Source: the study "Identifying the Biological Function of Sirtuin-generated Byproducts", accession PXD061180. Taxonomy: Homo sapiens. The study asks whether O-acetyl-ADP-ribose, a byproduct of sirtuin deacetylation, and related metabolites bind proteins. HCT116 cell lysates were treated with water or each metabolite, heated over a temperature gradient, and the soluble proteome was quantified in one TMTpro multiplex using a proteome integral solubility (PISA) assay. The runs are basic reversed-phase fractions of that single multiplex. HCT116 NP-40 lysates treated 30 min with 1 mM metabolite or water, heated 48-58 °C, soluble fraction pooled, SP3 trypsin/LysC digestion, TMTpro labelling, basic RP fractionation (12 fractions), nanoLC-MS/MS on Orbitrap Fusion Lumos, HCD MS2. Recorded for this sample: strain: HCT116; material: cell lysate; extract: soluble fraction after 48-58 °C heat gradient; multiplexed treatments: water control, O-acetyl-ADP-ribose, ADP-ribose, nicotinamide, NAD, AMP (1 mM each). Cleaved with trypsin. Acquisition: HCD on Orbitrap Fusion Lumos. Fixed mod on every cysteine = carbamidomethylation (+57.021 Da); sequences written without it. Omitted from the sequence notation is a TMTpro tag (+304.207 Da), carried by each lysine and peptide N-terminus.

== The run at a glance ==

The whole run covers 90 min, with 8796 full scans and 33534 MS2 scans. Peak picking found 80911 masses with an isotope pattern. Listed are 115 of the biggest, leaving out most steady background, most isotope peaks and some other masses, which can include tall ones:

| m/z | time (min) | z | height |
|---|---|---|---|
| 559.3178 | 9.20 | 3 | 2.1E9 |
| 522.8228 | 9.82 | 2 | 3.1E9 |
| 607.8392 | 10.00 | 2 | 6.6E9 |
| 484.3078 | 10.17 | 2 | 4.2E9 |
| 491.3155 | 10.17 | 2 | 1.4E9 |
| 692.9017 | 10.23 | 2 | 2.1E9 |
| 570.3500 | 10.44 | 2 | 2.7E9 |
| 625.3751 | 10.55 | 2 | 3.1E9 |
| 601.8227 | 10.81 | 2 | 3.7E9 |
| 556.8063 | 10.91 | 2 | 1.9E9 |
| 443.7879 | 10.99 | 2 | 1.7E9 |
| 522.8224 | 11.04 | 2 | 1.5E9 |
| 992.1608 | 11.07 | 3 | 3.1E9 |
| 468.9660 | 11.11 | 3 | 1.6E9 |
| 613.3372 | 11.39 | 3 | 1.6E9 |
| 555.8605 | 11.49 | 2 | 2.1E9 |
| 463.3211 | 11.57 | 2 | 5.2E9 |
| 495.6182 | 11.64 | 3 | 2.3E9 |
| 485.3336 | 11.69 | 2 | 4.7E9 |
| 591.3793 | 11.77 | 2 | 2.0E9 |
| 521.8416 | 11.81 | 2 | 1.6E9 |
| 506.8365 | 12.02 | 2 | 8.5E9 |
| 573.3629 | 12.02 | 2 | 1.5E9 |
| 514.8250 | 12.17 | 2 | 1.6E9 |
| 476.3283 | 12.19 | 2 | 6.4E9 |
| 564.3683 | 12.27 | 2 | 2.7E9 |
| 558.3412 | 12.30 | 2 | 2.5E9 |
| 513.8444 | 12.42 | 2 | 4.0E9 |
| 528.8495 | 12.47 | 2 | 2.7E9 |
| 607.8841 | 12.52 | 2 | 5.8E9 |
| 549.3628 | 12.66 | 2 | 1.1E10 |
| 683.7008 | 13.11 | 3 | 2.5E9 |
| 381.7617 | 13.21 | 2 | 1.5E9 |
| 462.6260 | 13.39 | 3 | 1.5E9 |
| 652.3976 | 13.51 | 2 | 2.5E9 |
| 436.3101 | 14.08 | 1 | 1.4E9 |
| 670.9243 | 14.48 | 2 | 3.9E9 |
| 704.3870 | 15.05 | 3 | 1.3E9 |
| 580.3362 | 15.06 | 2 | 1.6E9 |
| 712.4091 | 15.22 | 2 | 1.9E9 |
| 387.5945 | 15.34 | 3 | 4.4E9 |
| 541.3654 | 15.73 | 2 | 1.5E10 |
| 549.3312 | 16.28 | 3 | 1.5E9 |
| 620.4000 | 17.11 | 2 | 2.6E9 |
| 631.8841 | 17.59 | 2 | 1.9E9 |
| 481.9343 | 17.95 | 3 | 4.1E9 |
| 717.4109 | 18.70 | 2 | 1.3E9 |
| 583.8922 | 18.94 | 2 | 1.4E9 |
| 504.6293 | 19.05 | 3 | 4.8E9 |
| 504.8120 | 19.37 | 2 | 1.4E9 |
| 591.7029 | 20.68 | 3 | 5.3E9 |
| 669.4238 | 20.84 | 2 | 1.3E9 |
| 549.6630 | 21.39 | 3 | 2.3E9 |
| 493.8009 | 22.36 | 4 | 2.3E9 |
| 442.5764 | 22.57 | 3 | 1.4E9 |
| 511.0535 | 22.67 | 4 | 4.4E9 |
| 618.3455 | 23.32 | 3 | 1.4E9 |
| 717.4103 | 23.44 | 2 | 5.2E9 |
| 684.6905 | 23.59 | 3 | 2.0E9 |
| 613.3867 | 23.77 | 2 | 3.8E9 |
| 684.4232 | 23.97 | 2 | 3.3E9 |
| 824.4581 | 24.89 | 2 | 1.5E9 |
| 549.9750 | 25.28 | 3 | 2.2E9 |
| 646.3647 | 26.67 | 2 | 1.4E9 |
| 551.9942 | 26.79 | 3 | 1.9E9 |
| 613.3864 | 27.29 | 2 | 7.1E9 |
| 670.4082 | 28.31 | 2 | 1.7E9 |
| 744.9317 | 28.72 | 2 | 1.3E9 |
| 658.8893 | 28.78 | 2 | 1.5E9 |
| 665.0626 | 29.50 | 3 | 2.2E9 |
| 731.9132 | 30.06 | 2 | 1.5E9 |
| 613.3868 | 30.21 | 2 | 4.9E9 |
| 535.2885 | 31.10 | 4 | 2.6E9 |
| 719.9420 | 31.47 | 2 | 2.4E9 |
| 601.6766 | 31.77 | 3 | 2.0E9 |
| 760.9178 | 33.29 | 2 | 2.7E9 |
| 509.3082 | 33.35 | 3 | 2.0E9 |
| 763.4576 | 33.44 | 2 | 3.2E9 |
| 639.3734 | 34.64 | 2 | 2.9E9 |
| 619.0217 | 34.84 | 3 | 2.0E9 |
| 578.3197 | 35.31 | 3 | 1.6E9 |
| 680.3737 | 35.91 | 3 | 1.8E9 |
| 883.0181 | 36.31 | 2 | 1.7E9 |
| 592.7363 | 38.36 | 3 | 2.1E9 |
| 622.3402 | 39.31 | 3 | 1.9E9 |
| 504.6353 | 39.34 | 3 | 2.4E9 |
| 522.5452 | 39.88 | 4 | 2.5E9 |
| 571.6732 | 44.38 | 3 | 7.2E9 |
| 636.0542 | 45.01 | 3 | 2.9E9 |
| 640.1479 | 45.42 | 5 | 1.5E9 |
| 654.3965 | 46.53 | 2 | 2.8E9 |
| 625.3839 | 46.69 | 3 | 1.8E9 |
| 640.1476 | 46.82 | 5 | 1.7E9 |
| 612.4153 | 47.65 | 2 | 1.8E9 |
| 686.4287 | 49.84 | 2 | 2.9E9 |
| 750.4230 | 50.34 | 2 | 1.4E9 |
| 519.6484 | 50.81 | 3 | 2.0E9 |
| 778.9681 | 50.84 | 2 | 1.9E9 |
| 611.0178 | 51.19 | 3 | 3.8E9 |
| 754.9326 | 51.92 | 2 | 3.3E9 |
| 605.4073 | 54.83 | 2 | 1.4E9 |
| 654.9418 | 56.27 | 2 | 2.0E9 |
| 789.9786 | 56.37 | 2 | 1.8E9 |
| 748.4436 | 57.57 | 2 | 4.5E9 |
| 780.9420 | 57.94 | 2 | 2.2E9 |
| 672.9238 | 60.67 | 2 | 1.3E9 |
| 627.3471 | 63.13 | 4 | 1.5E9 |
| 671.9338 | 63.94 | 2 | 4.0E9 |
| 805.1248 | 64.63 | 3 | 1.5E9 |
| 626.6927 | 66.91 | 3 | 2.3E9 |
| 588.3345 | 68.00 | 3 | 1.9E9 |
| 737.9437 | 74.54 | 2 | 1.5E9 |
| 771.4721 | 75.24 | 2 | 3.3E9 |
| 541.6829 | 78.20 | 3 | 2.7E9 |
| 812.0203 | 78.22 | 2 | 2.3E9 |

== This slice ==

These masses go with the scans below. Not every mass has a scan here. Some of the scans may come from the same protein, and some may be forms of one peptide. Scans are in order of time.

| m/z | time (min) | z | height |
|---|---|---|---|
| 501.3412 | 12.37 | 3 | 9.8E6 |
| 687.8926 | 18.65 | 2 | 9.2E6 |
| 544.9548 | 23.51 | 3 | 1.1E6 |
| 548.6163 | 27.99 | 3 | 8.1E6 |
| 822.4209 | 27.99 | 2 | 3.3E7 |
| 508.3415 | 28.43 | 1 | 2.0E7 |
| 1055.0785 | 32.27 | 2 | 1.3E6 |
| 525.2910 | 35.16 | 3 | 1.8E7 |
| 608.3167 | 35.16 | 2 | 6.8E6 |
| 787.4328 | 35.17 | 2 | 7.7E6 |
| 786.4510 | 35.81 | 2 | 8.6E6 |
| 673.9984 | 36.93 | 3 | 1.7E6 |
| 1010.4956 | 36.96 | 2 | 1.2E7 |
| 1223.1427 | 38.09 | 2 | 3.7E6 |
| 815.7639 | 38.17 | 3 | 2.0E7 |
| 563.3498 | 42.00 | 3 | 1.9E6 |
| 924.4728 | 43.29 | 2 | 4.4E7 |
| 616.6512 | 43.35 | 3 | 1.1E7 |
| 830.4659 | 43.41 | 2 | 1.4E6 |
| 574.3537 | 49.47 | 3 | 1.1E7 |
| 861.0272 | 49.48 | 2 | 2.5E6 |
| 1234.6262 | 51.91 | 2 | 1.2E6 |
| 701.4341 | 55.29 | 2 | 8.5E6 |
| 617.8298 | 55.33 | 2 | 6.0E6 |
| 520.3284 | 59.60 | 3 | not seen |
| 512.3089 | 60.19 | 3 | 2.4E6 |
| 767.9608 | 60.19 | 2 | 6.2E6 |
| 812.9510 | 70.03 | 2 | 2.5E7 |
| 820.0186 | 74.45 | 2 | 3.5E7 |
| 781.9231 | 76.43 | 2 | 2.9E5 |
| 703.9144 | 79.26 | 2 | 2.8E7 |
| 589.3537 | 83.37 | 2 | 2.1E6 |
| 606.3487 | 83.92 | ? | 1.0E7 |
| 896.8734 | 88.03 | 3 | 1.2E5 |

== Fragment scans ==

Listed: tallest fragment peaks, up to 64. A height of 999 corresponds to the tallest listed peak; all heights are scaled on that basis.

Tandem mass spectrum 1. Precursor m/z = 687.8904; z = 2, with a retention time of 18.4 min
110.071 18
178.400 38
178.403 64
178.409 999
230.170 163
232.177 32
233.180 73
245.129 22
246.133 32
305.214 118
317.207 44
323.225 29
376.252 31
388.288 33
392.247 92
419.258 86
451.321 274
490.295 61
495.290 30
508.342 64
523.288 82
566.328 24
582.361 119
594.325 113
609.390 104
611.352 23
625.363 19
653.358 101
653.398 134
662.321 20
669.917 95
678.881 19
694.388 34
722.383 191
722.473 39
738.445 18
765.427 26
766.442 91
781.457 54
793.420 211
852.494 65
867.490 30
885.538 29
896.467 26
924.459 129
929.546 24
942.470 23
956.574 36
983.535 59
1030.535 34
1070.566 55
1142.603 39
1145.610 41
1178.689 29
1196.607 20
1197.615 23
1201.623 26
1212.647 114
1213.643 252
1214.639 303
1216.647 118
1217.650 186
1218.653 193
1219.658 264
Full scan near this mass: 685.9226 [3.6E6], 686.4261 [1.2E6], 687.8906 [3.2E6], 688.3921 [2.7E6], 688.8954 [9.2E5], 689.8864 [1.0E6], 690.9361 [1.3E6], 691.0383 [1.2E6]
Fragment assignments: 451.32 -> y1, 793.42 -> b5, 722.38 -> b4, 653.40 -> y3, 924.46 -> b6, 582.36 -> y2, 305.21 -> cleaved tag, 594.33 -> b3, 392.25 -> b1, 523.29 -> b2, 852.49 -> y5, 983.54 -> y6, 781.46 -> y4, 694.39 -> a4, 495.29 -> a2, 765.43 -> a5, 896.47 -> a6, 566.33 -> a3, 678.88 -> p-H2O++
Match: SMAQAMK (near certain, 99%)

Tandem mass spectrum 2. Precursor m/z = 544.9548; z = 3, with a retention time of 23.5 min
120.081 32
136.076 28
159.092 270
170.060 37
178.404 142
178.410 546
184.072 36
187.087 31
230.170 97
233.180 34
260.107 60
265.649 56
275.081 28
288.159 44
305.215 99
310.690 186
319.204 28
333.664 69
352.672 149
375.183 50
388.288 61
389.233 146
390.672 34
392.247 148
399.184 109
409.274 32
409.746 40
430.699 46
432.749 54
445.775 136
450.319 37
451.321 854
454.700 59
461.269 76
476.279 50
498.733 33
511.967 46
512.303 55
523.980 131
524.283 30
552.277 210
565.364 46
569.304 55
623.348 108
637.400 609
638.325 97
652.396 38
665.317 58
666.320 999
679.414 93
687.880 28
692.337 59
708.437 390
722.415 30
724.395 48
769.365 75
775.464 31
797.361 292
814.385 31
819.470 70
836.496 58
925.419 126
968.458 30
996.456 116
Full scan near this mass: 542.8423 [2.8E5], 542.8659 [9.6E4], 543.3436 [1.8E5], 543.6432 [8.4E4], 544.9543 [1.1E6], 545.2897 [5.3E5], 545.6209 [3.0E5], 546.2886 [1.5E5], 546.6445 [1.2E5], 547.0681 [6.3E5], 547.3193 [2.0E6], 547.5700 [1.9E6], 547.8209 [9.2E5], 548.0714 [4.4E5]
Fragment assignments: 666.32 -> b3, 451.32 -> y1, 637.40 -> y2, 708.44 -> y3, 797.36 -> b4, 159.09 -> imm. W, 552.28 -> b2, 310.69 -> y2-NH3++, 392.25 -> b1, 925.42 -> b5, 996.46 -> b6, 305.22 -> cleaved tag, 638.33 -> a3, 769.37 -> a4, 819.47 -> y4-NH3, 260.11 -> int. MQ, 836.50 -> y4, 524.28 -> a2, 968.46 -> a6, 275.08 -> int. CN, 319.20 -> y2++
Match: SCNMQAWK (near certain, 99%)

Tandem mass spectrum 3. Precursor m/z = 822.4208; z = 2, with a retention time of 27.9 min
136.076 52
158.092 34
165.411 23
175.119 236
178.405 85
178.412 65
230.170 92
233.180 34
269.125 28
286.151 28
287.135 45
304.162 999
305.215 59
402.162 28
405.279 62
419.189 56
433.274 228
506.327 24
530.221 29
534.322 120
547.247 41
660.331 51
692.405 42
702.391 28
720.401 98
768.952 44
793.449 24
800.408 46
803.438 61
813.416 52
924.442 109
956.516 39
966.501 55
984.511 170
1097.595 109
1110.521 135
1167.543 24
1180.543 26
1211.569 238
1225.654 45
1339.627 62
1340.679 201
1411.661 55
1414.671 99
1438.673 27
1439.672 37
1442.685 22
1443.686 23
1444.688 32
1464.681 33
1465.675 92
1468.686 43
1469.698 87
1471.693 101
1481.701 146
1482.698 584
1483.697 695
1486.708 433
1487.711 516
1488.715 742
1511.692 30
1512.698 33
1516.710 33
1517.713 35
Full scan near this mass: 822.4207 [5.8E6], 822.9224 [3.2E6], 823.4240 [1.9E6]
Fragment assignments: 304.16 -> y2, 1211.57 -> y9, 175.12 -> y1, 433.27 -> b1, 1340.68 -> b8, 984.51 -> b5, 1110.52 -> y8, 534.32 -> b2, 1097.60 -> b6, 924.44 -> y7, 720.40 -> b3, 405.28 -> a1, 803.44 -> b4-H2O, 305.22 -> cleaved tag, 419.19 -> y3, 966.50 -> b5-H2O, 136.08 -> imm. Y, 813.42 -> p-H2O++, 660.33 -> y5, 1225.65 -> b7, 287.14 -> y2-NH3, 692.41 -> a3, 547.25 -> y4, 956.52 -> a5, 158.09 -> y1-NH3, 530.22 -> y4-NH3, 286.15 -> y2-H2O, 402.16 -> y3-NH3, 702.39 -> b3-H2O, 506.33 -> a2
Match: QTWTYLQDER (near certain, 99%)

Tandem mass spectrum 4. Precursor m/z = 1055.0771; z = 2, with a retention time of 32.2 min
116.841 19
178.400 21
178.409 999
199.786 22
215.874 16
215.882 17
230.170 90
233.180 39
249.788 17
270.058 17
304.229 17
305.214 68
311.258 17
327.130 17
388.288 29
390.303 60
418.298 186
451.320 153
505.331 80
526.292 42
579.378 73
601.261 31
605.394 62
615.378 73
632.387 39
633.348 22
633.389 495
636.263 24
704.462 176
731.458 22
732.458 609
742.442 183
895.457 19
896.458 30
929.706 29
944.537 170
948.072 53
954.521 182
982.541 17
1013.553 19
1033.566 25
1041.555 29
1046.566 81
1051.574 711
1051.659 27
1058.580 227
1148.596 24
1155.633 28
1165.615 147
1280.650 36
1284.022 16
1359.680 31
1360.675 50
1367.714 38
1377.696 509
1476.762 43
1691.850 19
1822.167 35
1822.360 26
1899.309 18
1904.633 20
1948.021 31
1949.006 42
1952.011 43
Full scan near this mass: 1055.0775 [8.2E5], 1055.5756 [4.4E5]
Fragment assignments: 1051.57 -> y6, 732.46 -> b4, 1377.70 -> y9, 633.39 -> b3, 1058.58 -> b7, 418.30 -> b1, 742.44 -> y3, 954.52 -> y5, 704.46 -> a4, 944.54 -> b6, 451.32 -> y1, 1165.62 -> y7, 1046.57 -> p-NH3++, 505.33 -> b2, 579.38 -> y2, 615.38 -> b3-H2O, 305.21 -> cleaved tag, 605.39 -> a3, 390.30 -> a1, 1360.68 -> y9-NH3, 1476.76 -> y10, 526.29 -> y6++, 1367.71 -> b10, 1280.65 -> y8, 1359.68 -> y9-H2O, 601.26 -> int. PPDYQ, 1041.56 -> b7-NH3, 1155.63 -> b8, 1033.57 -> y6-H2O, 636.26 -> int. PDNPPD, 1148.60 -> y7-NH3, 1691.85 -> y12, 327.13 -> int. PDN
Match: LSQVPDNPPDYQK (near certain, 99%)

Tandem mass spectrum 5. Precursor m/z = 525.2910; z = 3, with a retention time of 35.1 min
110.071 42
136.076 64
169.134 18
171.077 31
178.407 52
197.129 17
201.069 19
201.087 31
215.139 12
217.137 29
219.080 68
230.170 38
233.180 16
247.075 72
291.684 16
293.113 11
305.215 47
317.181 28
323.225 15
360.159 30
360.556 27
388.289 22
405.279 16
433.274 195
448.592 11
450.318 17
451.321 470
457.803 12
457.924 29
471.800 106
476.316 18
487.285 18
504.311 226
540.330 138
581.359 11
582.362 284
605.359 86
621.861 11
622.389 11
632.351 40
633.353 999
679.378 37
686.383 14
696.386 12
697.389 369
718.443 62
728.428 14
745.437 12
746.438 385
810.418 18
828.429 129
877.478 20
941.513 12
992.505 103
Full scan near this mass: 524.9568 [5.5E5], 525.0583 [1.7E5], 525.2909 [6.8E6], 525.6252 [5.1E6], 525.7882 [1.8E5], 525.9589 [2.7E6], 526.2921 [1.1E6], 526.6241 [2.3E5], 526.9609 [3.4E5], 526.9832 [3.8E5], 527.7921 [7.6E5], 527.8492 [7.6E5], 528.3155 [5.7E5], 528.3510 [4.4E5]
Fragment assignments: 633.35 -> b3, 451.32 -> y1, 746.44 -> b4, 697.39 -> y3, 582.36 -> y2, 504.31 -> b2, 433.27 -> b1, 828.43 -> y4, 992.51 -> b6, 605.36 -> a3, 247.08 -> int. MD, 219.08 -> int. MD-CO, 718.44 -> a4, 305.22 -> cleaved tag, 679.38 -> y3-H2O, 201.09 -> int. AE, 360.16 -> int. IMD, 877.48 -> b5, 810.42 -> y4-H2O, 476.32 -> a2, 487.29 -> b2-NH3, 291.68 -> y2++, 405.28 -> a1, 728.43 -> b4-H2O, 941.51 -> y5
Match: QAEIMDMK (near certain, 99%)

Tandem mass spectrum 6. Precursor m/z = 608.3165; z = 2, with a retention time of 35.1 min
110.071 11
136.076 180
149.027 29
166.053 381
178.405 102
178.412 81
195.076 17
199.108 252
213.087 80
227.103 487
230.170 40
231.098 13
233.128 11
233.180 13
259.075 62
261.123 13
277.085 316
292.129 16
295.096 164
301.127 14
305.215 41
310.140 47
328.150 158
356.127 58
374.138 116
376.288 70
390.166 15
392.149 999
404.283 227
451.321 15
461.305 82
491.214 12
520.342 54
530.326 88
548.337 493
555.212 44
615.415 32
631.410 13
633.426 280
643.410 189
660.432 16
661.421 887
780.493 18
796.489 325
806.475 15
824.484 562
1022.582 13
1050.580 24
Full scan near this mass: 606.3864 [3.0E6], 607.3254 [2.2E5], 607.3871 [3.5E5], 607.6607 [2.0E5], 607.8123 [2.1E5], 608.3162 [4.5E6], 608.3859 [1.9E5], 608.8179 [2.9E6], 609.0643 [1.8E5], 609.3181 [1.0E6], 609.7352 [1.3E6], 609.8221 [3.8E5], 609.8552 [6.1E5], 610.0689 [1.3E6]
Fragment assignments: 392.15 -> y3, 661.42 -> b4, 824.48 -> b5, 548.34 -> b3, 227.10 -> int. PE, 166.05 -> y1, 796.49 -> a5, 277.09 -> y2-H2O, 633.43 -> a4, 199.11 -> int. PE-CO, 404.28 -> b1, 643.41 -> b4-H2O, 136.08 -> imm. Y, 295.10 -> y2, 328.15 -> y3-CH4SO, 374.14 -> y3-H2O, 530.33 -> b3-H2O, 461.31 -> b2, 376.29 -> a1, 520.34 -> a3, 555.21 -> y4, 305.22 -> cleaved tag, 1050.58 -> b7, 806.48 -> b5-H2O, 390.17 -> int. YPE, 261.12 -> int. YP, 231.10 -> y2-CH4SO, 1022.58 -> a7, 491.21 -> y4-CH4SO, 233.13 -> int. YP-CO
Match: VGSLYPEM(ox) (near certain, 99%)

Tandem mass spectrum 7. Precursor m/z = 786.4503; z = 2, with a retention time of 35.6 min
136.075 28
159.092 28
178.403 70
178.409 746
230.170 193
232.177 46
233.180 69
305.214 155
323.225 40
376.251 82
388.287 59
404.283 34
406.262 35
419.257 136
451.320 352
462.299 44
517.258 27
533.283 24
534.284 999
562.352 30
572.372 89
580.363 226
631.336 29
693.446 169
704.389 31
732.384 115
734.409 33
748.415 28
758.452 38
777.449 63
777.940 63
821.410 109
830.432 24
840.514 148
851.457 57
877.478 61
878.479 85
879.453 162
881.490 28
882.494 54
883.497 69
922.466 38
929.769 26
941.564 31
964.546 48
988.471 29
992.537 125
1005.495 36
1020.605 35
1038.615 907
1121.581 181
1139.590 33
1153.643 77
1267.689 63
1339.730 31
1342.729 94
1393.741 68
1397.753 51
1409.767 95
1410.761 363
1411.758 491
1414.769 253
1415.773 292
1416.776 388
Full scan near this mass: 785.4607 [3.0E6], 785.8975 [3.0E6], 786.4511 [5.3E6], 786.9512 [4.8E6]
Fragment assignments: 534.28 -> b2, 1038.62 -> y6, 451.32 -> y1, 580.36 -> y2, 1121.58 -> b7, 693.45 -> y3, 879.45 -> b5, 305.21 -> cleaved tag, 840.51 -> y4, 419.26 -> b1, 992.54 -> b6, 732.38 -> b4, 1153.64 -> y7, 777.45 -> p-H2O++, 777.94 -> p-NH3++, 851.46 -> a5, 964.55 -> a6, 1020.61 -> y6-H2O, 941.56 -> y5, 704.39 -> a4, 562.35 -> y2-H2O, 631.34 -> b3, 517.26 -> b2-NH3
Match: NDPTFLEK (near certain, 99%)

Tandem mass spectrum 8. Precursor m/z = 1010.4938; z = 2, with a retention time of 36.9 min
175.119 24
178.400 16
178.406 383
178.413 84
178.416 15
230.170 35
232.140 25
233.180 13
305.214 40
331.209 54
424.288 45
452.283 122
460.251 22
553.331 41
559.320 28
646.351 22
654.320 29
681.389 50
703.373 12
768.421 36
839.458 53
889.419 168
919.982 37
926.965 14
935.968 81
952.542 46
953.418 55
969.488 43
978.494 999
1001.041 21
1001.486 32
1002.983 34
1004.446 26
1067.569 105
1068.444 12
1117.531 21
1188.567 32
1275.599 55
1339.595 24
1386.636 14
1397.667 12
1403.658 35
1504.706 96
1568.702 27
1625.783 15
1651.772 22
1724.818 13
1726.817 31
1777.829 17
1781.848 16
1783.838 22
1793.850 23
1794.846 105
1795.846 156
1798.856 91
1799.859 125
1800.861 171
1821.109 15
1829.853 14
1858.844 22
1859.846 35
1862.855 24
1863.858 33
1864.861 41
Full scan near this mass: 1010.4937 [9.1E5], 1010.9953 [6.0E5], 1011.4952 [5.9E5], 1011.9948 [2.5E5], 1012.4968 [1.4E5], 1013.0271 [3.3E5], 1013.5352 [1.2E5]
Fragment assignments: 978.49 -> p-CH4SO++, 889.42 -> y8-CH4SO, 452.28 -> b1, 1067.57 -> b7, 1504.71 -> y14-CH4SO, 1275.60 -> y12-CH4SO, 953.42 -> y8, 331.21 -> y3, 839.46 -> b5, 681.39 -> b3, 952.54 -> b6, 424.29 -> a1, 553.33 -> b2, 305.21 -> cleaved tag, 768.42 -> b4, 1403.66 -> y13-CH4SO, 1001.49 -> p-H2O++, 1188.57 -> y11-CH4SO, 559.32 -> y5, 1568.70 -> y14, 1004.45 -> y9-CH4SO, 232.14 -> y2, 1339.60 -> y12, 175.12 -> y1, 460.25 -> y4, 646.35 -> y6, 1117.53 -> y10-CH4SO, 1625.78 -> b12-CH4SO, 1068.44 -> y9, 1397.67 -> b10-CH4SO
Match: FTQSALDCM(ox)SVEVGR (near certain, 99%)

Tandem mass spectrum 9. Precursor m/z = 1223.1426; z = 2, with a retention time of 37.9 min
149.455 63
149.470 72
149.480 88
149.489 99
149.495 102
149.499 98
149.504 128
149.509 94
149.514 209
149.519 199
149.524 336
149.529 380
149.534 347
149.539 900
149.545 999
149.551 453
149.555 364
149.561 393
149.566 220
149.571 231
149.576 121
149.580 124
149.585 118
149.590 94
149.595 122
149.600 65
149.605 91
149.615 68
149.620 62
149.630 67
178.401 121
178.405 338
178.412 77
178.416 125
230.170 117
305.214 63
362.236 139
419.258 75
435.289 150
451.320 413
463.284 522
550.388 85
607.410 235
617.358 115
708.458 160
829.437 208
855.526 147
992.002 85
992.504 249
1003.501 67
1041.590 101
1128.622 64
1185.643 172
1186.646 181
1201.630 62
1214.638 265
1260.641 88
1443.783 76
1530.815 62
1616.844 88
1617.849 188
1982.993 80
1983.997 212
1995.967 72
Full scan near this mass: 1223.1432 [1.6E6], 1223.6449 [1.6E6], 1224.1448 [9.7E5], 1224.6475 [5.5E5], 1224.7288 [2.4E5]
Fragment assignments: 463.28 -> b2, 451.32 -> y1, 1214.64 -> p-NH3++, 607.41 -> y3, 829.44 -> b6, 1186.65 -> y9 isotope, 1185.64 -> y9, 708.46 -> y4, 435.29 -> a2, 855.53 -> y5, 362.24 -> b1, 617.36 -> b4, 1041.59 -> y7, 1616.84 -> y14, 1260.64 -> b11, 550.39 -> y2, 992.00 -> y18++, 1982.99 -> y18, 1003.50 -> b8, 1128.62 -> y8, 305.21 -> cleaved tag
Match: GTPGPDSSGSLGSGEFTGVK (near certain, 99%)

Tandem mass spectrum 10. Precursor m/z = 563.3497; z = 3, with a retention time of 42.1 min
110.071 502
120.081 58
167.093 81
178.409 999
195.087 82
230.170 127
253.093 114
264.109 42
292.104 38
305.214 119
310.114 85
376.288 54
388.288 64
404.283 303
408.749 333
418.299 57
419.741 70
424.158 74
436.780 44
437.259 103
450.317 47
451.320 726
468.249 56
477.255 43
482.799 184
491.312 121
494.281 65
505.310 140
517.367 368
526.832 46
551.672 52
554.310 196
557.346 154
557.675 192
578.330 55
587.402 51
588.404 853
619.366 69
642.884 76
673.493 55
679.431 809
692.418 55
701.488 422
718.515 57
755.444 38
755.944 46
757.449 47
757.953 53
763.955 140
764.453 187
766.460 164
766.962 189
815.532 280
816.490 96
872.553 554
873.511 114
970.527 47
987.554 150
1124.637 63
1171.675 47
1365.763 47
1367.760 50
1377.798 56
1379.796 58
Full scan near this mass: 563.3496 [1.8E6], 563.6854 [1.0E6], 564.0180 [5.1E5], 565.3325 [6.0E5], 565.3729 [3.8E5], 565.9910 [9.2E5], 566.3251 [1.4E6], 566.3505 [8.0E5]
Fragment assignments: 588.40 -> b3, 679.43 -> y3, 451.32 -> y1, 872.55 -> b6, 110.07 -> imm. H, 701.49 -> b4, 517.37 -> b2, 408.75 -> y4++, 404.28 -> b1, 815.53 -> b5, 554.31 -> b8-NH3++, 557.68 -> p-NH3+++, 557.35 -> p-H2O+++, 987.55 -> y6, 505.31 -> b7++, 305.21 -> cleaved tag, 873.51 -> y5, 253.09 -> int. HD, 437.26 -> y5++, 816.49 -> y4, 310.11 -> int. GHD, 195.09 -> int. GH, 167.09 -> int. GH-CO, 642.88 -> y9++, 424.16 -> int. NGHD, 619.37 -> b9++, 494.28 -> y6++, 1124.64 -> b8, 673.49 -> a4, 376.29 -> a1, 970.53 -> y6-NH3, 1171.68 -> y8
Match: VLAINGHDLK (near certain, 99%)

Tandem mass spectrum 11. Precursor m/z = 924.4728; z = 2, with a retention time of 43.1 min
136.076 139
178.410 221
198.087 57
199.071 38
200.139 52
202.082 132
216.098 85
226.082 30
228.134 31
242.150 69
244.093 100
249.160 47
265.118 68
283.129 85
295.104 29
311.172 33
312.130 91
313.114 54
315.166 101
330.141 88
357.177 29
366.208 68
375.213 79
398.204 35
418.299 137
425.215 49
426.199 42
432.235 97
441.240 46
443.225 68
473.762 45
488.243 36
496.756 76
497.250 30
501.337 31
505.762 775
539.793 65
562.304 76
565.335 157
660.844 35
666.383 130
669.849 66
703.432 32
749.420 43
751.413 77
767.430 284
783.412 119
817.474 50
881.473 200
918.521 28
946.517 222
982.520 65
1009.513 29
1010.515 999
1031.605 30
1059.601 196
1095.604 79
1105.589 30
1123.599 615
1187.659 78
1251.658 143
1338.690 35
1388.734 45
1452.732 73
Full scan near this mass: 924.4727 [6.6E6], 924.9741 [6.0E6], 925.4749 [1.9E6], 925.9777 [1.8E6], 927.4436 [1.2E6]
Fragment assignments: 1010.52 -> b6, 1123.60 -> b7, 767.43 -> b4, 946.52 -> b6-CH4SO, 881.47 -> b5, 1059.60 -> b7-CH4SO, 565.34 -> b2, 1251.66 -> b8, 136.08 -> imm. Y, 418.30 -> b1, 202.08 -> int. SN, 666.38 -> b3, 315.17 -> int. SNI, 244.09 -> int. NE, 312.13 -> int. QSN-H2O, 330.14 -> int. QSN, 216.10 -> int. TN, 283.13 -> y2, 1095.60 -> a7, 1187.66 -> b8-CH4SO, 1452.73 -> b10, 242.15 -> int. IQ, 265.12 -> y2-H2O, 443.23 -> int. IQSN, 982.52 -> a6, 198.09 -> int. TN-H2O, 200.14 -> int. NI-CO, 817.47 -> b5-CH4SO, 1388.73 -> b10-CH4SO, 749.42 -> b4-H2O, 1338.69 -> b9, 703.43 -> b4-CH4SO, 228.13 -> int. NI, 501.34 -> b2-CH4SO, 1105.59 -> b7-H2O, 226.08 -> int. NE-H2O, 357.18 -> int. NEI
Match: LM(ox)TTNEIQSNIYT (near certain, 99%)

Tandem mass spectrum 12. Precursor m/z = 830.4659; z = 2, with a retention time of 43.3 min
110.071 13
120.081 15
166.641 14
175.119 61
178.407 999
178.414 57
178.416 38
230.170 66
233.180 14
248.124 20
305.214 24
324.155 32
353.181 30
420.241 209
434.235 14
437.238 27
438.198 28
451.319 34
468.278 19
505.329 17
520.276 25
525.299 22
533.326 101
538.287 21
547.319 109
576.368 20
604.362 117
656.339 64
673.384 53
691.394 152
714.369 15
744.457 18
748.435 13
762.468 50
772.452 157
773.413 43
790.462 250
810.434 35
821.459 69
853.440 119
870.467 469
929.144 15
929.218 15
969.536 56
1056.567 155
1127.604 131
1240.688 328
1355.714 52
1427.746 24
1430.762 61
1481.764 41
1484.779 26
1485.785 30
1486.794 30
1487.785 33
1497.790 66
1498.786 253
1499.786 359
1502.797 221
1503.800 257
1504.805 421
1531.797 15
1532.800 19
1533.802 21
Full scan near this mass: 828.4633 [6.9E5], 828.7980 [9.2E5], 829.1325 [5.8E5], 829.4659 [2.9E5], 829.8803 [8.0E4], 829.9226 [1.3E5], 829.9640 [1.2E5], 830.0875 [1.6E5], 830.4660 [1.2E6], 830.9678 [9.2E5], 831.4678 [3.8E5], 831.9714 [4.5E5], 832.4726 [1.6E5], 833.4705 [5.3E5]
Fragment assignments: 870.47 -> y8, 1240.69 -> y12, 790.46 -> b5, 420.24 -> b1, 772.45 -> b5-H2O, 1056.57 -> y10, 691.39 -> b4, 1127.60 -> y11, 853.44 -> y8-NH3, 604.36 -> b3, 547.32 -> y5, 533.33 -> b2, 821.46 -> p-H2O++, 175.12 -> y1, 969.54 -> y9, 673.38 -> b4-H2O, 762.47 -> a5, 773.41 -> y7, 324.16 -> int. PPE, 437.24 -> int. PPEL, 520.28 -> y10-NH3++, 305.21 -> cleaved tag, 538.29 -> int. PPELT, 576.37 -> a3, 505.33 -> a2, 434.24 -> y4
Match: DLASVPPELTASR (near certain, 99%)

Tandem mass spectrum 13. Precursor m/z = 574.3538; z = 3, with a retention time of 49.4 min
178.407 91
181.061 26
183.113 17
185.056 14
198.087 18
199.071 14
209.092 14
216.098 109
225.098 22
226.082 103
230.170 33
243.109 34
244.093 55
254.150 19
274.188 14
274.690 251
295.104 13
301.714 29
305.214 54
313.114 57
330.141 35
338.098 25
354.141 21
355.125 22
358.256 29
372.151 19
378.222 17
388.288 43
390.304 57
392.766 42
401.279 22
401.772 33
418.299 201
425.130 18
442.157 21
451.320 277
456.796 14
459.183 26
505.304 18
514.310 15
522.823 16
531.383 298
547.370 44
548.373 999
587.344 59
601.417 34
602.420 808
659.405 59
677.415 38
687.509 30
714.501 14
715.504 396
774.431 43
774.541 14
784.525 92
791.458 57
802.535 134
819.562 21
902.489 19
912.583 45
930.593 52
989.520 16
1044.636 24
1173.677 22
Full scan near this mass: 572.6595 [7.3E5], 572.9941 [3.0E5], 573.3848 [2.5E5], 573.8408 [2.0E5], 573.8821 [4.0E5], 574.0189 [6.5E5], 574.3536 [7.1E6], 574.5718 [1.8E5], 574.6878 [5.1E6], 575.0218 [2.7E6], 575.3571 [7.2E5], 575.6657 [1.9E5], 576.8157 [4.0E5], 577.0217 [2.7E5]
Fragment assignments: 548.37 -> y2, 602.42 -> b3, 715.50 -> b4, 531.38 -> b2, 451.32 -> y1, 274.69 -> y2++, 418.30 -> b1, 802.54 -> b5, 216.10 -> int. SQ, 226.08 -> int. NE-H2O, 784.53 -> b5-H2O, 659.41 -> y3-H2O, 791.46 -> y4, 390.30 -> a1, 244.09 -> int. NE, 305.21 -> cleaved tag, 930.59 -> b6, 912.58 -> b6-H2O, 774.43 -> y4-NH3, 677.42 -> y3, 330.14 -> int. SQN, 243.11 -> int. QN, 687.51 -> a4, 459.18 -> int. SQNE, 1044.64 -> b7, 1173.68 -> b8, 354.14 -> int. QNE-H2O, 372.15 -> int. QNE, 902.49 -> y5-NH3, 198.09 -> int. SQ-H2O, 989.52 -> y6-NH3, 774.54 -> a5
Match: ILALSQNEPK (near certain, 99%)

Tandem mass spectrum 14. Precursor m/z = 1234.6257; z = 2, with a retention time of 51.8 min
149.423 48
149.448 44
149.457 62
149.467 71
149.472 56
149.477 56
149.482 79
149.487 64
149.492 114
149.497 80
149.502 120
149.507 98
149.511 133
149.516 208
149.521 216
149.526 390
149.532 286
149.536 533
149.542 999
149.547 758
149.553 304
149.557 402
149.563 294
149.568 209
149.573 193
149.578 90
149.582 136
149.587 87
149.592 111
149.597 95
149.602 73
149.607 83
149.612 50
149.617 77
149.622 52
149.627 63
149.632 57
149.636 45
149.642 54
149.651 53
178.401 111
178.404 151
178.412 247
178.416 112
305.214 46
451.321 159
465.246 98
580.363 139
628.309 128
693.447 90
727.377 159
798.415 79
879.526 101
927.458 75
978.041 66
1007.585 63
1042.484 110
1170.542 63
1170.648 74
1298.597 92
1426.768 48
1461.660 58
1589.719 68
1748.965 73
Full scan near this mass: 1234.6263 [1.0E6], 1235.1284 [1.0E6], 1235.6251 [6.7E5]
Fragment assignments: 451.32 -> y1, 727.38 -> b3, 580.36 -> y2, 628.31 -> b2, 1042.48 -> b6, 879.53 -> y4, 465.25 -> b1, 1298.60 -> b8, 693.45 -> y3, 798.42 -> b4, 927.46 -> b5, 1170.65 -> y6, 1589.72 -> b10, 1170.54 -> b7, 1007.59 -> y5, 1461.66 -> b9, 1426.77 -> y8, 305.21 -> cleaved tag
Match: CYVAEDQQYQWLEK (near certain, 99%)

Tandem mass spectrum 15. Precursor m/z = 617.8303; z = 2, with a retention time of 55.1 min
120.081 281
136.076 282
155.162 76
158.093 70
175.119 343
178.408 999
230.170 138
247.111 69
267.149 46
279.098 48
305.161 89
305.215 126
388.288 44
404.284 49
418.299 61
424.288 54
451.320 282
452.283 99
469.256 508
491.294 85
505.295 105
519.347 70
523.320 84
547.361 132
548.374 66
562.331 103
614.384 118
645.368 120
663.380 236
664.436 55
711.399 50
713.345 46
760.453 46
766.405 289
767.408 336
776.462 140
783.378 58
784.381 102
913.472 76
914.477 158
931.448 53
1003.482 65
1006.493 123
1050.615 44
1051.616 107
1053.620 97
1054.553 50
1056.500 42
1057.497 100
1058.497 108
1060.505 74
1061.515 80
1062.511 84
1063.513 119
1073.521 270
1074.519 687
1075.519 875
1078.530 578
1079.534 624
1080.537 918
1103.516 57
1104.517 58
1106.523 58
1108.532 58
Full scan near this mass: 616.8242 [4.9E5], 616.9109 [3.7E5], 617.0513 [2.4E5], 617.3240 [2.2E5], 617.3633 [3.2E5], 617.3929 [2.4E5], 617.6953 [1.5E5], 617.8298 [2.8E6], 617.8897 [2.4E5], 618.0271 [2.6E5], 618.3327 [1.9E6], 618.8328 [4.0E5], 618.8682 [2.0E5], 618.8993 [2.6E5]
Fragment assignments: 469.26 -> y3, 175.12 -> y1, 766.41 -> b5, 120.08 -> imm. F, 305.22 -> cleaved tag, 452.28 -> b1, 305.16 -> y2-NH3, 523.32 -> b2, 913.47 -> b6, 158.09 -> y1-NH3, 783.38 -> y7, 424.29 -> a1
Match: FAAGDFFR (near certain, 98%)

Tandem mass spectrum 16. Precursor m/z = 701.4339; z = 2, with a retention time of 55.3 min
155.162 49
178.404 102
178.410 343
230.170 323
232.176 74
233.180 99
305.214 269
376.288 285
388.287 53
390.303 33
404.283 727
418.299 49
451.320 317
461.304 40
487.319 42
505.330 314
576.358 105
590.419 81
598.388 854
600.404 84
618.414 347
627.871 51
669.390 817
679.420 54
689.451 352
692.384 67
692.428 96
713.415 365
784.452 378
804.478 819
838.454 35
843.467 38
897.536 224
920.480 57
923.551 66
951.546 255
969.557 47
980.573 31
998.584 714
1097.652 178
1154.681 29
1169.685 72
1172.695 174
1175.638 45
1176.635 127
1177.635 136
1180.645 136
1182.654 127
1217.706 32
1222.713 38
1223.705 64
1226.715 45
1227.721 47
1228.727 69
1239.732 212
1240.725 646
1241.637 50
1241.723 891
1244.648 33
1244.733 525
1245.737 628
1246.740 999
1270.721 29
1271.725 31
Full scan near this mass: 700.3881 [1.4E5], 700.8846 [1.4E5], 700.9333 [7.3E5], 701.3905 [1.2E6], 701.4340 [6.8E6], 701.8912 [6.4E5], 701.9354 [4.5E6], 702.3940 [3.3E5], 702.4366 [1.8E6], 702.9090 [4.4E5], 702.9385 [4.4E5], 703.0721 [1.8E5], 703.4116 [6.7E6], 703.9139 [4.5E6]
Fragment assignments: 598.39 -> y2, 804.48 -> b5, 404.28 -> b1, 998.58 -> y6, 784.45 -> y4, 713.42 -> y3, 689.45 -> b4, 618.41 -> b3, 451.32 -> y1, 505.33 -> b2, 376.29 -> a1, 305.21 -> cleaved tag, 951.55 -> b6, 897.54 -> y5, 692.43 -> p-H2O++, 600.40 -> b3-H2O, 590.42 -> a3, 923.55 -> a6, 487.32 -> b2-H2O, 980.57 -> y6-H2O
Match: VTLADFK (near certain, 99%)

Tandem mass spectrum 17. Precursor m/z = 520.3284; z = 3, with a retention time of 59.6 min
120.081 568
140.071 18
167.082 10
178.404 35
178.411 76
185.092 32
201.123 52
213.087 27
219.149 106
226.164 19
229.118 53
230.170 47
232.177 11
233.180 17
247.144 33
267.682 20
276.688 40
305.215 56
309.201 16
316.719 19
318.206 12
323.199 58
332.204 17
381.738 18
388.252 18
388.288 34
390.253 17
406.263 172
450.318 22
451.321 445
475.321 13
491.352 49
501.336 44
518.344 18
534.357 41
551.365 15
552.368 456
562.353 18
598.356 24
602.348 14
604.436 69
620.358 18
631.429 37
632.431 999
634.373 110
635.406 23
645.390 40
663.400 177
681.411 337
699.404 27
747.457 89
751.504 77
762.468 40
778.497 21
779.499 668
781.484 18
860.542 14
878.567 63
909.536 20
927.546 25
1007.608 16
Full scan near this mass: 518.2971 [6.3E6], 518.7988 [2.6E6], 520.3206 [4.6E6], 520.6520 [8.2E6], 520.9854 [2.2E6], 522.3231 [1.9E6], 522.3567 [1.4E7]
Fragment assignments: 632.43 -> b3, 779.50 -> b4, 120.08 -> imm. F, 552.37 -> y2, 451.32 -> y1, 681.41 -> y3, 663.40 -> y3-H2O, 406.26 -> b1, 219.15 -> int. FV-CO, 751.50 -> a4, 604.44 -> a3, 878.57 -> b5, 305.22 -> cleaved tag, 229.12 -> int. VE, 201.12 -> int. VE-CO, 491.35 -> a2, 501.34 -> b2-H2O, 534.36 -> y2-H2O, 276.69 -> y2++, 762.47 -> y4-H2O, 247.14 -> int. FV, 927.55 -> y5, 267.68 -> y2-H2O++, 909.54 -> y5-H2O, 226.16 -> y1++, 381.74 -> y4-H2O++, 332.20 -> y3-H2O++, 1007.61 -> b6
Match: TIIFVETK (near certain, 99%)
Probably co-isolated: TLDLLTM(ox)K, 3+, precursor 520.32. Ions: 598.36 -> y2, 634.37 -> b3, 699.40 -> y3, 747.46 -> b4, 860.54 -> b5

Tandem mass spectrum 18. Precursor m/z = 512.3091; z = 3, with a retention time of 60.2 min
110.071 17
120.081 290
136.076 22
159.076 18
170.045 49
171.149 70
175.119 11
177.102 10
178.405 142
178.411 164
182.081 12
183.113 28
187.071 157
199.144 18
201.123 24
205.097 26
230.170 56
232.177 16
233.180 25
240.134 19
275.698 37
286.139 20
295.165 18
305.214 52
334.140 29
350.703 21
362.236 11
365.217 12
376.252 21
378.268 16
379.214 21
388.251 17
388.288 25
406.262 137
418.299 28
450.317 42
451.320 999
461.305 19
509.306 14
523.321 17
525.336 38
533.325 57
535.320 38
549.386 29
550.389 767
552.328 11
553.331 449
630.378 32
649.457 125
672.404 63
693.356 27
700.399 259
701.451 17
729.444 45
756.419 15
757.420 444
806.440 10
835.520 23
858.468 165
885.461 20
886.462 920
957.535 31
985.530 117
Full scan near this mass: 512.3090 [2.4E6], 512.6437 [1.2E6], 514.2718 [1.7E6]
Fragment assignments: 451.32 -> y1, 886.46 -> b5, 550.39 -> y2, 553.33 -> b2, 757.42 -> b4, 120.08 -> imm. F, 700.40 -> b3, 858.47 -> a5, 187.07 -> int. GE, 406.26 -> b1, 649.46 -> y3, 985.53 -> b6, 171.15 -> int. VV-CO, 672.40 -> a3, 305.21 -> cleaved tag, 525.34 -> a2, 535.32 -> b2-H2O, 275.70 -> y2++, 957.54 -> a6, 334.14 -> int. FGE, 205.10 -> int. FG, 835.52 -> y5, 286.14 -> int. GEV, 199.14 -> int. VV, 159.08 -> int. GE-CO, 378.27 -> a1, 177.10 -> int. FG-CO
Match: TFFGEVVK (near certain, 99%)

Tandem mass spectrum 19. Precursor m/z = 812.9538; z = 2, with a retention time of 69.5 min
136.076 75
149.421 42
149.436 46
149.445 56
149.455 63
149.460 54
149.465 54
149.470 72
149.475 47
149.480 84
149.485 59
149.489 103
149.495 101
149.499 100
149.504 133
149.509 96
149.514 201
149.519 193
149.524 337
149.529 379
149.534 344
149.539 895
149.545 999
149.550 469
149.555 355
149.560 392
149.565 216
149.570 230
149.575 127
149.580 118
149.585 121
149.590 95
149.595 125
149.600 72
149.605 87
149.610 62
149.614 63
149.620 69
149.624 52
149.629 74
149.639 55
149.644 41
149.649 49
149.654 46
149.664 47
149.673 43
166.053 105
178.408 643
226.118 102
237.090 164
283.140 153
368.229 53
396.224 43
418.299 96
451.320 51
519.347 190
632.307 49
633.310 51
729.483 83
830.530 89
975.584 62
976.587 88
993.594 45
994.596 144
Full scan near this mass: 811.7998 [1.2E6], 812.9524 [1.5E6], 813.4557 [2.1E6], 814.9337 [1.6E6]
Fragment assignments: 519.35 -> b2, 237.09 -> y2, 166.05 -> y1, 418.30 -> b1, 830.53 -> b5, 729.48 -> b4, 136.08 -> imm. Y, 975.58 -> b6-H2O, 632.31 -> y6, 993.59 -> b6
Match: LTPITYPQGLAM(ox) (likely, 65%); else something unlisted (long shot, 35%)

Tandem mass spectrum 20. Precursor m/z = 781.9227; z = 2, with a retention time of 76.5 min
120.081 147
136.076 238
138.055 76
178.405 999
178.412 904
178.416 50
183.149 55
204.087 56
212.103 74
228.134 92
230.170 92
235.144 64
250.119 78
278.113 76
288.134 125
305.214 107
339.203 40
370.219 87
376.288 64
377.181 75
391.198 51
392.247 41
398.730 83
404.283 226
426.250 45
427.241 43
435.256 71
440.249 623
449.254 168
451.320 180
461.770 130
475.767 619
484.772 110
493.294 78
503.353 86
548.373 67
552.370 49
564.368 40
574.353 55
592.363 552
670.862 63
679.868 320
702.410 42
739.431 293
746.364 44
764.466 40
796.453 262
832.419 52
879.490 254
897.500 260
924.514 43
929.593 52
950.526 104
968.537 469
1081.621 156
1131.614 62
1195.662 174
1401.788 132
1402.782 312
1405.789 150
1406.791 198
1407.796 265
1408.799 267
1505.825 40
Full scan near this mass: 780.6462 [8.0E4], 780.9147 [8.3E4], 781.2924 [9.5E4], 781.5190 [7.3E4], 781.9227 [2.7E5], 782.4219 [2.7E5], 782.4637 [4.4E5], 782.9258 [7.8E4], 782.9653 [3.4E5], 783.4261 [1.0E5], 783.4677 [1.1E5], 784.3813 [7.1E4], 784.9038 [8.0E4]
Fragment assignments: 592.36 -> b3, 968.54 -> b7, 739.43 -> b4, 796.45 -> b5, 897.50 -> b6, 879.49 -> b6-H2O, 136.08 -> imm. Y, 1195.66 -> b9, 1081.62 -> b8, 120.08 -> imm. F, 305.21 -> cleaved tag, 950.53 -> b7-H2O, 493.29 -> b2, 377.18 -> int. NYV, 574.35 -> b3-H2O, 391.20 -> int. LNY, 392.25 -> b1, 564.37 -> a3
Match: STVFGTALNYVS (near certain, 99%)

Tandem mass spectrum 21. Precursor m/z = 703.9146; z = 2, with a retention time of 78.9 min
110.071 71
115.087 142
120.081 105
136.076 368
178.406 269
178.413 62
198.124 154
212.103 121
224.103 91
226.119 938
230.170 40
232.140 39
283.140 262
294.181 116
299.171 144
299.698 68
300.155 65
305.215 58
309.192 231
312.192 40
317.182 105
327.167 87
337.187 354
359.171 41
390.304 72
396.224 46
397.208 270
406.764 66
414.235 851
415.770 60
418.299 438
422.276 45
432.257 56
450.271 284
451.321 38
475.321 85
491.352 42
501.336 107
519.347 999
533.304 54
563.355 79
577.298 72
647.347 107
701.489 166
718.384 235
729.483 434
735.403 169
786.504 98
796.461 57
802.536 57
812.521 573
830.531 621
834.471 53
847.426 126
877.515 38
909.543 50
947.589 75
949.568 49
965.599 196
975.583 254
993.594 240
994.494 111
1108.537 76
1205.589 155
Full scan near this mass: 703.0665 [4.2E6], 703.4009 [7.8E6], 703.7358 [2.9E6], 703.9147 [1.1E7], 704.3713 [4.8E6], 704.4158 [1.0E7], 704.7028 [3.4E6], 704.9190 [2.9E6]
Fragment assignments: 519.35 -> b2, 226.12 -> int. PQ, 414.24 -> y4, 830.53 -> b5, 812.52 -> b5-H2O, 418.30 -> b1, 729.48 -> b4, 136.08 -> imm. Y, 397.21 -> y4-NH3, 283.14 -> int. PQG, 975.58 -> b6-H2O, 993.59 -> b6, 965.60 -> a6, 701.49 -> a4, 198.12 -> int. PQ-CO, 299.17 -> y3-H2O, 294.18 -> int. TPI-H2O, 501.34 -> b2-H2O, 317.18 -> y3, 390.30 -> a1, 577.30 -> y5, 300.16 -> y3-NH3, 305.22 -> cleaved tag, 802.54 -> a5, 396.22 -> y4-H2O, 491.35 -> a2, 312.19 -> int. TPI
Match: LTPITYPQGL (near certain, 99%)

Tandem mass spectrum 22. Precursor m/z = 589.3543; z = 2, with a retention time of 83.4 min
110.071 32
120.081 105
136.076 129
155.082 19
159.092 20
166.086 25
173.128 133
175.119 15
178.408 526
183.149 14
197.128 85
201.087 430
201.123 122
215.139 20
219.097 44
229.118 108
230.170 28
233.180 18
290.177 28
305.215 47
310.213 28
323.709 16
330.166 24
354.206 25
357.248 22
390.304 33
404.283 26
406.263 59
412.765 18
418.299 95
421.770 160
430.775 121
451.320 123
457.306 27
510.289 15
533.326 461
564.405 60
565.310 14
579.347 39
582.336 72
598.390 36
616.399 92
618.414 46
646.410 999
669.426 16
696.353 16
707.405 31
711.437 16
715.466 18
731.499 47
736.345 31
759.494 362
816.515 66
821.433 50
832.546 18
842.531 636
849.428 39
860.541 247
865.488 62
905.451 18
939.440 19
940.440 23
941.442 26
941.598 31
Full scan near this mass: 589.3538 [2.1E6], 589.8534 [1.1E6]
Fragment assignments: 646.41 -> b3, 842.53 -> b5-H2O, 533.33 -> b2, 201.09 -> y2-H2O, 759.49 -> b4, 860.54 -> b5, 173.13 -> int. TV-CO, 201.12 -> int. TV, 229.12 -> int. DL, 418.30 -> b1, 197.13 -> int. IT-H2O, 305.22 -> cleaved tag, 731.50 -> a4, 618.41 -> a3, 219.10 -> y2, 390.30 -> a1, 941.60 -> b6-H2O, 330.17 -> int. TVE, 215.14 -> int. IT, 832.55 -> a5
Match: LDLITVEA (near certain, 99%)

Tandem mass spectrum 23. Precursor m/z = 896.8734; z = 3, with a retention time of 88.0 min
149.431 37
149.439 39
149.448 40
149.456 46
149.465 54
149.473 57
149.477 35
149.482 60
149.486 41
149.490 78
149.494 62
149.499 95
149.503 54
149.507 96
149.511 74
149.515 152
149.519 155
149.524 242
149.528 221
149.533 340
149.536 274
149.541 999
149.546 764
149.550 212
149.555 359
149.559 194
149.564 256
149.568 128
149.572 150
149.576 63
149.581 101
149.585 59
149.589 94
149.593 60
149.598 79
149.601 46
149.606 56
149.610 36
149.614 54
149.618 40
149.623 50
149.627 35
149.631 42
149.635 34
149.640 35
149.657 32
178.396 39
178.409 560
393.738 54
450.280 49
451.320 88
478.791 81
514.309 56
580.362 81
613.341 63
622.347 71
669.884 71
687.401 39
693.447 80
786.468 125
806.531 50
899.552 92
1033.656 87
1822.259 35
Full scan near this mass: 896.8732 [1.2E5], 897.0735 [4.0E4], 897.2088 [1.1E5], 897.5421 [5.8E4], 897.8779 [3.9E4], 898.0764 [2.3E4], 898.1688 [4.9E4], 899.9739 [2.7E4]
Fragment assignments: 786.47 -> b5, 899.55 -> b6, 451.32 -> y1, 1033.66 -> y7, 580.36 -> y2, 693.45 -> y3, 806.53 -> y4, 687.40 -> b4
Match: APDVVIGADTIVTVGGLILEK (very likely, 90%)

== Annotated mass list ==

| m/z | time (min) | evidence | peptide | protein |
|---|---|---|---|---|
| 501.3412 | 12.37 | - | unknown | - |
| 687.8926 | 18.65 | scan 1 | SMAQAMK | CHMP2A |
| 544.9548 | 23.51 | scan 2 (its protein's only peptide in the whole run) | SCNMQAWK | MCAT (rests on one peptide) |
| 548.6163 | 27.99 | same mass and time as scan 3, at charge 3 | QTWTYLQDER | LSS |
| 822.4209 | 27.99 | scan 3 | QTWTYLQDER | LSS |
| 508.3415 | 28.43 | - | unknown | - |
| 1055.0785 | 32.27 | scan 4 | LSQVPDNPPDYQK | LSS |
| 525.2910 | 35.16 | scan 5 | QAEIMDMK | CHMP2A |
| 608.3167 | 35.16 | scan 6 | VGSLYPEM(ox) | DCTN1 |
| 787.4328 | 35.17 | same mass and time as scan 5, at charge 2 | QAEIMDMK | CHMP2A |
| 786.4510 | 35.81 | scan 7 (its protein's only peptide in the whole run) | NDPTFLEK | MARVELD2 (rests on one peptide) |
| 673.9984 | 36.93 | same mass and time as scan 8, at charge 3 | FTQSALDCM(ox)SVEVGR | DCTN1 |
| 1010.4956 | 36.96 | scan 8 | FTQSALDCM(ox)SVEVGR | DCTN1 |
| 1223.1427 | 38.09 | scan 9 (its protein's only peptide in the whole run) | GTPGPDSSGSLGSGEFTGVK | EPS15L1 (rests on one peptide) |
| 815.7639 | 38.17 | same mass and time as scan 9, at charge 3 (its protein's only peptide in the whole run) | GTPGPDSSGSLGSGEFTGVK | EPS15L1 (rests on one peptide) |
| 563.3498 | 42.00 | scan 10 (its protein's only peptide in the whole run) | VLAINGHDLK | LNX2 (rests on one peptide) |
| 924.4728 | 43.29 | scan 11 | LM(ox)TTNEIQSNIYT | PSMG1 |
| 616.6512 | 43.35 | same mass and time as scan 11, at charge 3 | LM(ox)TTNEIQSNIYT | PSMG1 |
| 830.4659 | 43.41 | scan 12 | DLASVPPELTASR | DVL3 |
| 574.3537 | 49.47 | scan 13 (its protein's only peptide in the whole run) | ILALSQNEPK | FAM169A (rests on one peptide) |
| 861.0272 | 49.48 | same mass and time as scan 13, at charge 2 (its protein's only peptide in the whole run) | ILALSQNEPK | FAM169A (rests on one peptide) |
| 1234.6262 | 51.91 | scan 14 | CYVAEDQQYQWLEK | PSMG1 |
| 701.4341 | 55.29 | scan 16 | VTLADFK | DVL3 (or a close relative) |
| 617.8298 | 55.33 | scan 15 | FAAGDFFR | ASMTL |
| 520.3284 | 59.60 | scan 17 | TIIFVETK | DDX17 |
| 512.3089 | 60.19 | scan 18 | TFFGEVVK | PSMG1 |
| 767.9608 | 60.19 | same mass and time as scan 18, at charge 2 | TFFGEVVK | PSMG1 |
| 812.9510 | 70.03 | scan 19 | LTPITYPQGLAM(ox) (uncertain) | RAC1, if the peptide is right |
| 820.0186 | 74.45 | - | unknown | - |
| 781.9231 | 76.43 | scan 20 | STVFGTALNYVS | LSS |
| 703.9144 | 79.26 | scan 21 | LTPITYPQGL | RAC1 |
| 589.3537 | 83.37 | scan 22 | LDLITVEA | PSMG1 |
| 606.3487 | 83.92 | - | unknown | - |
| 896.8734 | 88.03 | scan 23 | APDVVIGADTIVTVGGLILEK | ASMTL |

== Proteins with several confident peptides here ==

- Scans 1 and 5: 2 peptides of Charged multivesicular body protein 2a (CHMP2A, O43633). These scans cover residues 98-104 and 132-139 of its 222 residues.
- Scans 3, 4 and 20: 3 peptides of Lanosterol synthase (LSS, P48449). These scans cover residues 34-43, 149-160 and 420-432 of its 732 residues.
- Scans 6 and 8: 2 peptides of Dynactin subunit 1 (DCTN1, Q14203). These scans cover residues 685-692 and 752-766 of its 1278 residues.
- Scans 11, 14, 18 and 22: 4 peptides of Proteasome assembly chaperone 1 (PSMG1, O95456). These scans cover residues 4-11, 139-152, 242-249 and 276-288 of its 288 residues.
- Scans 12 and 16: 2 peptides of Segment polarity protein dishevelled homolog DVL-3 (DVL3, Q92997). These scans cover residues 28-34 and 686-698 of its 716 residues. 1 of the peptides could also come from a close relative.
- Scans 15 and 23: 2 peptides of Probable bifunctional dTTP/UTP pyrophosphatase/methyltransferase protein (ASMTL, O95671). These scans cover residues 80-100 and 505-512 of its 621 residues.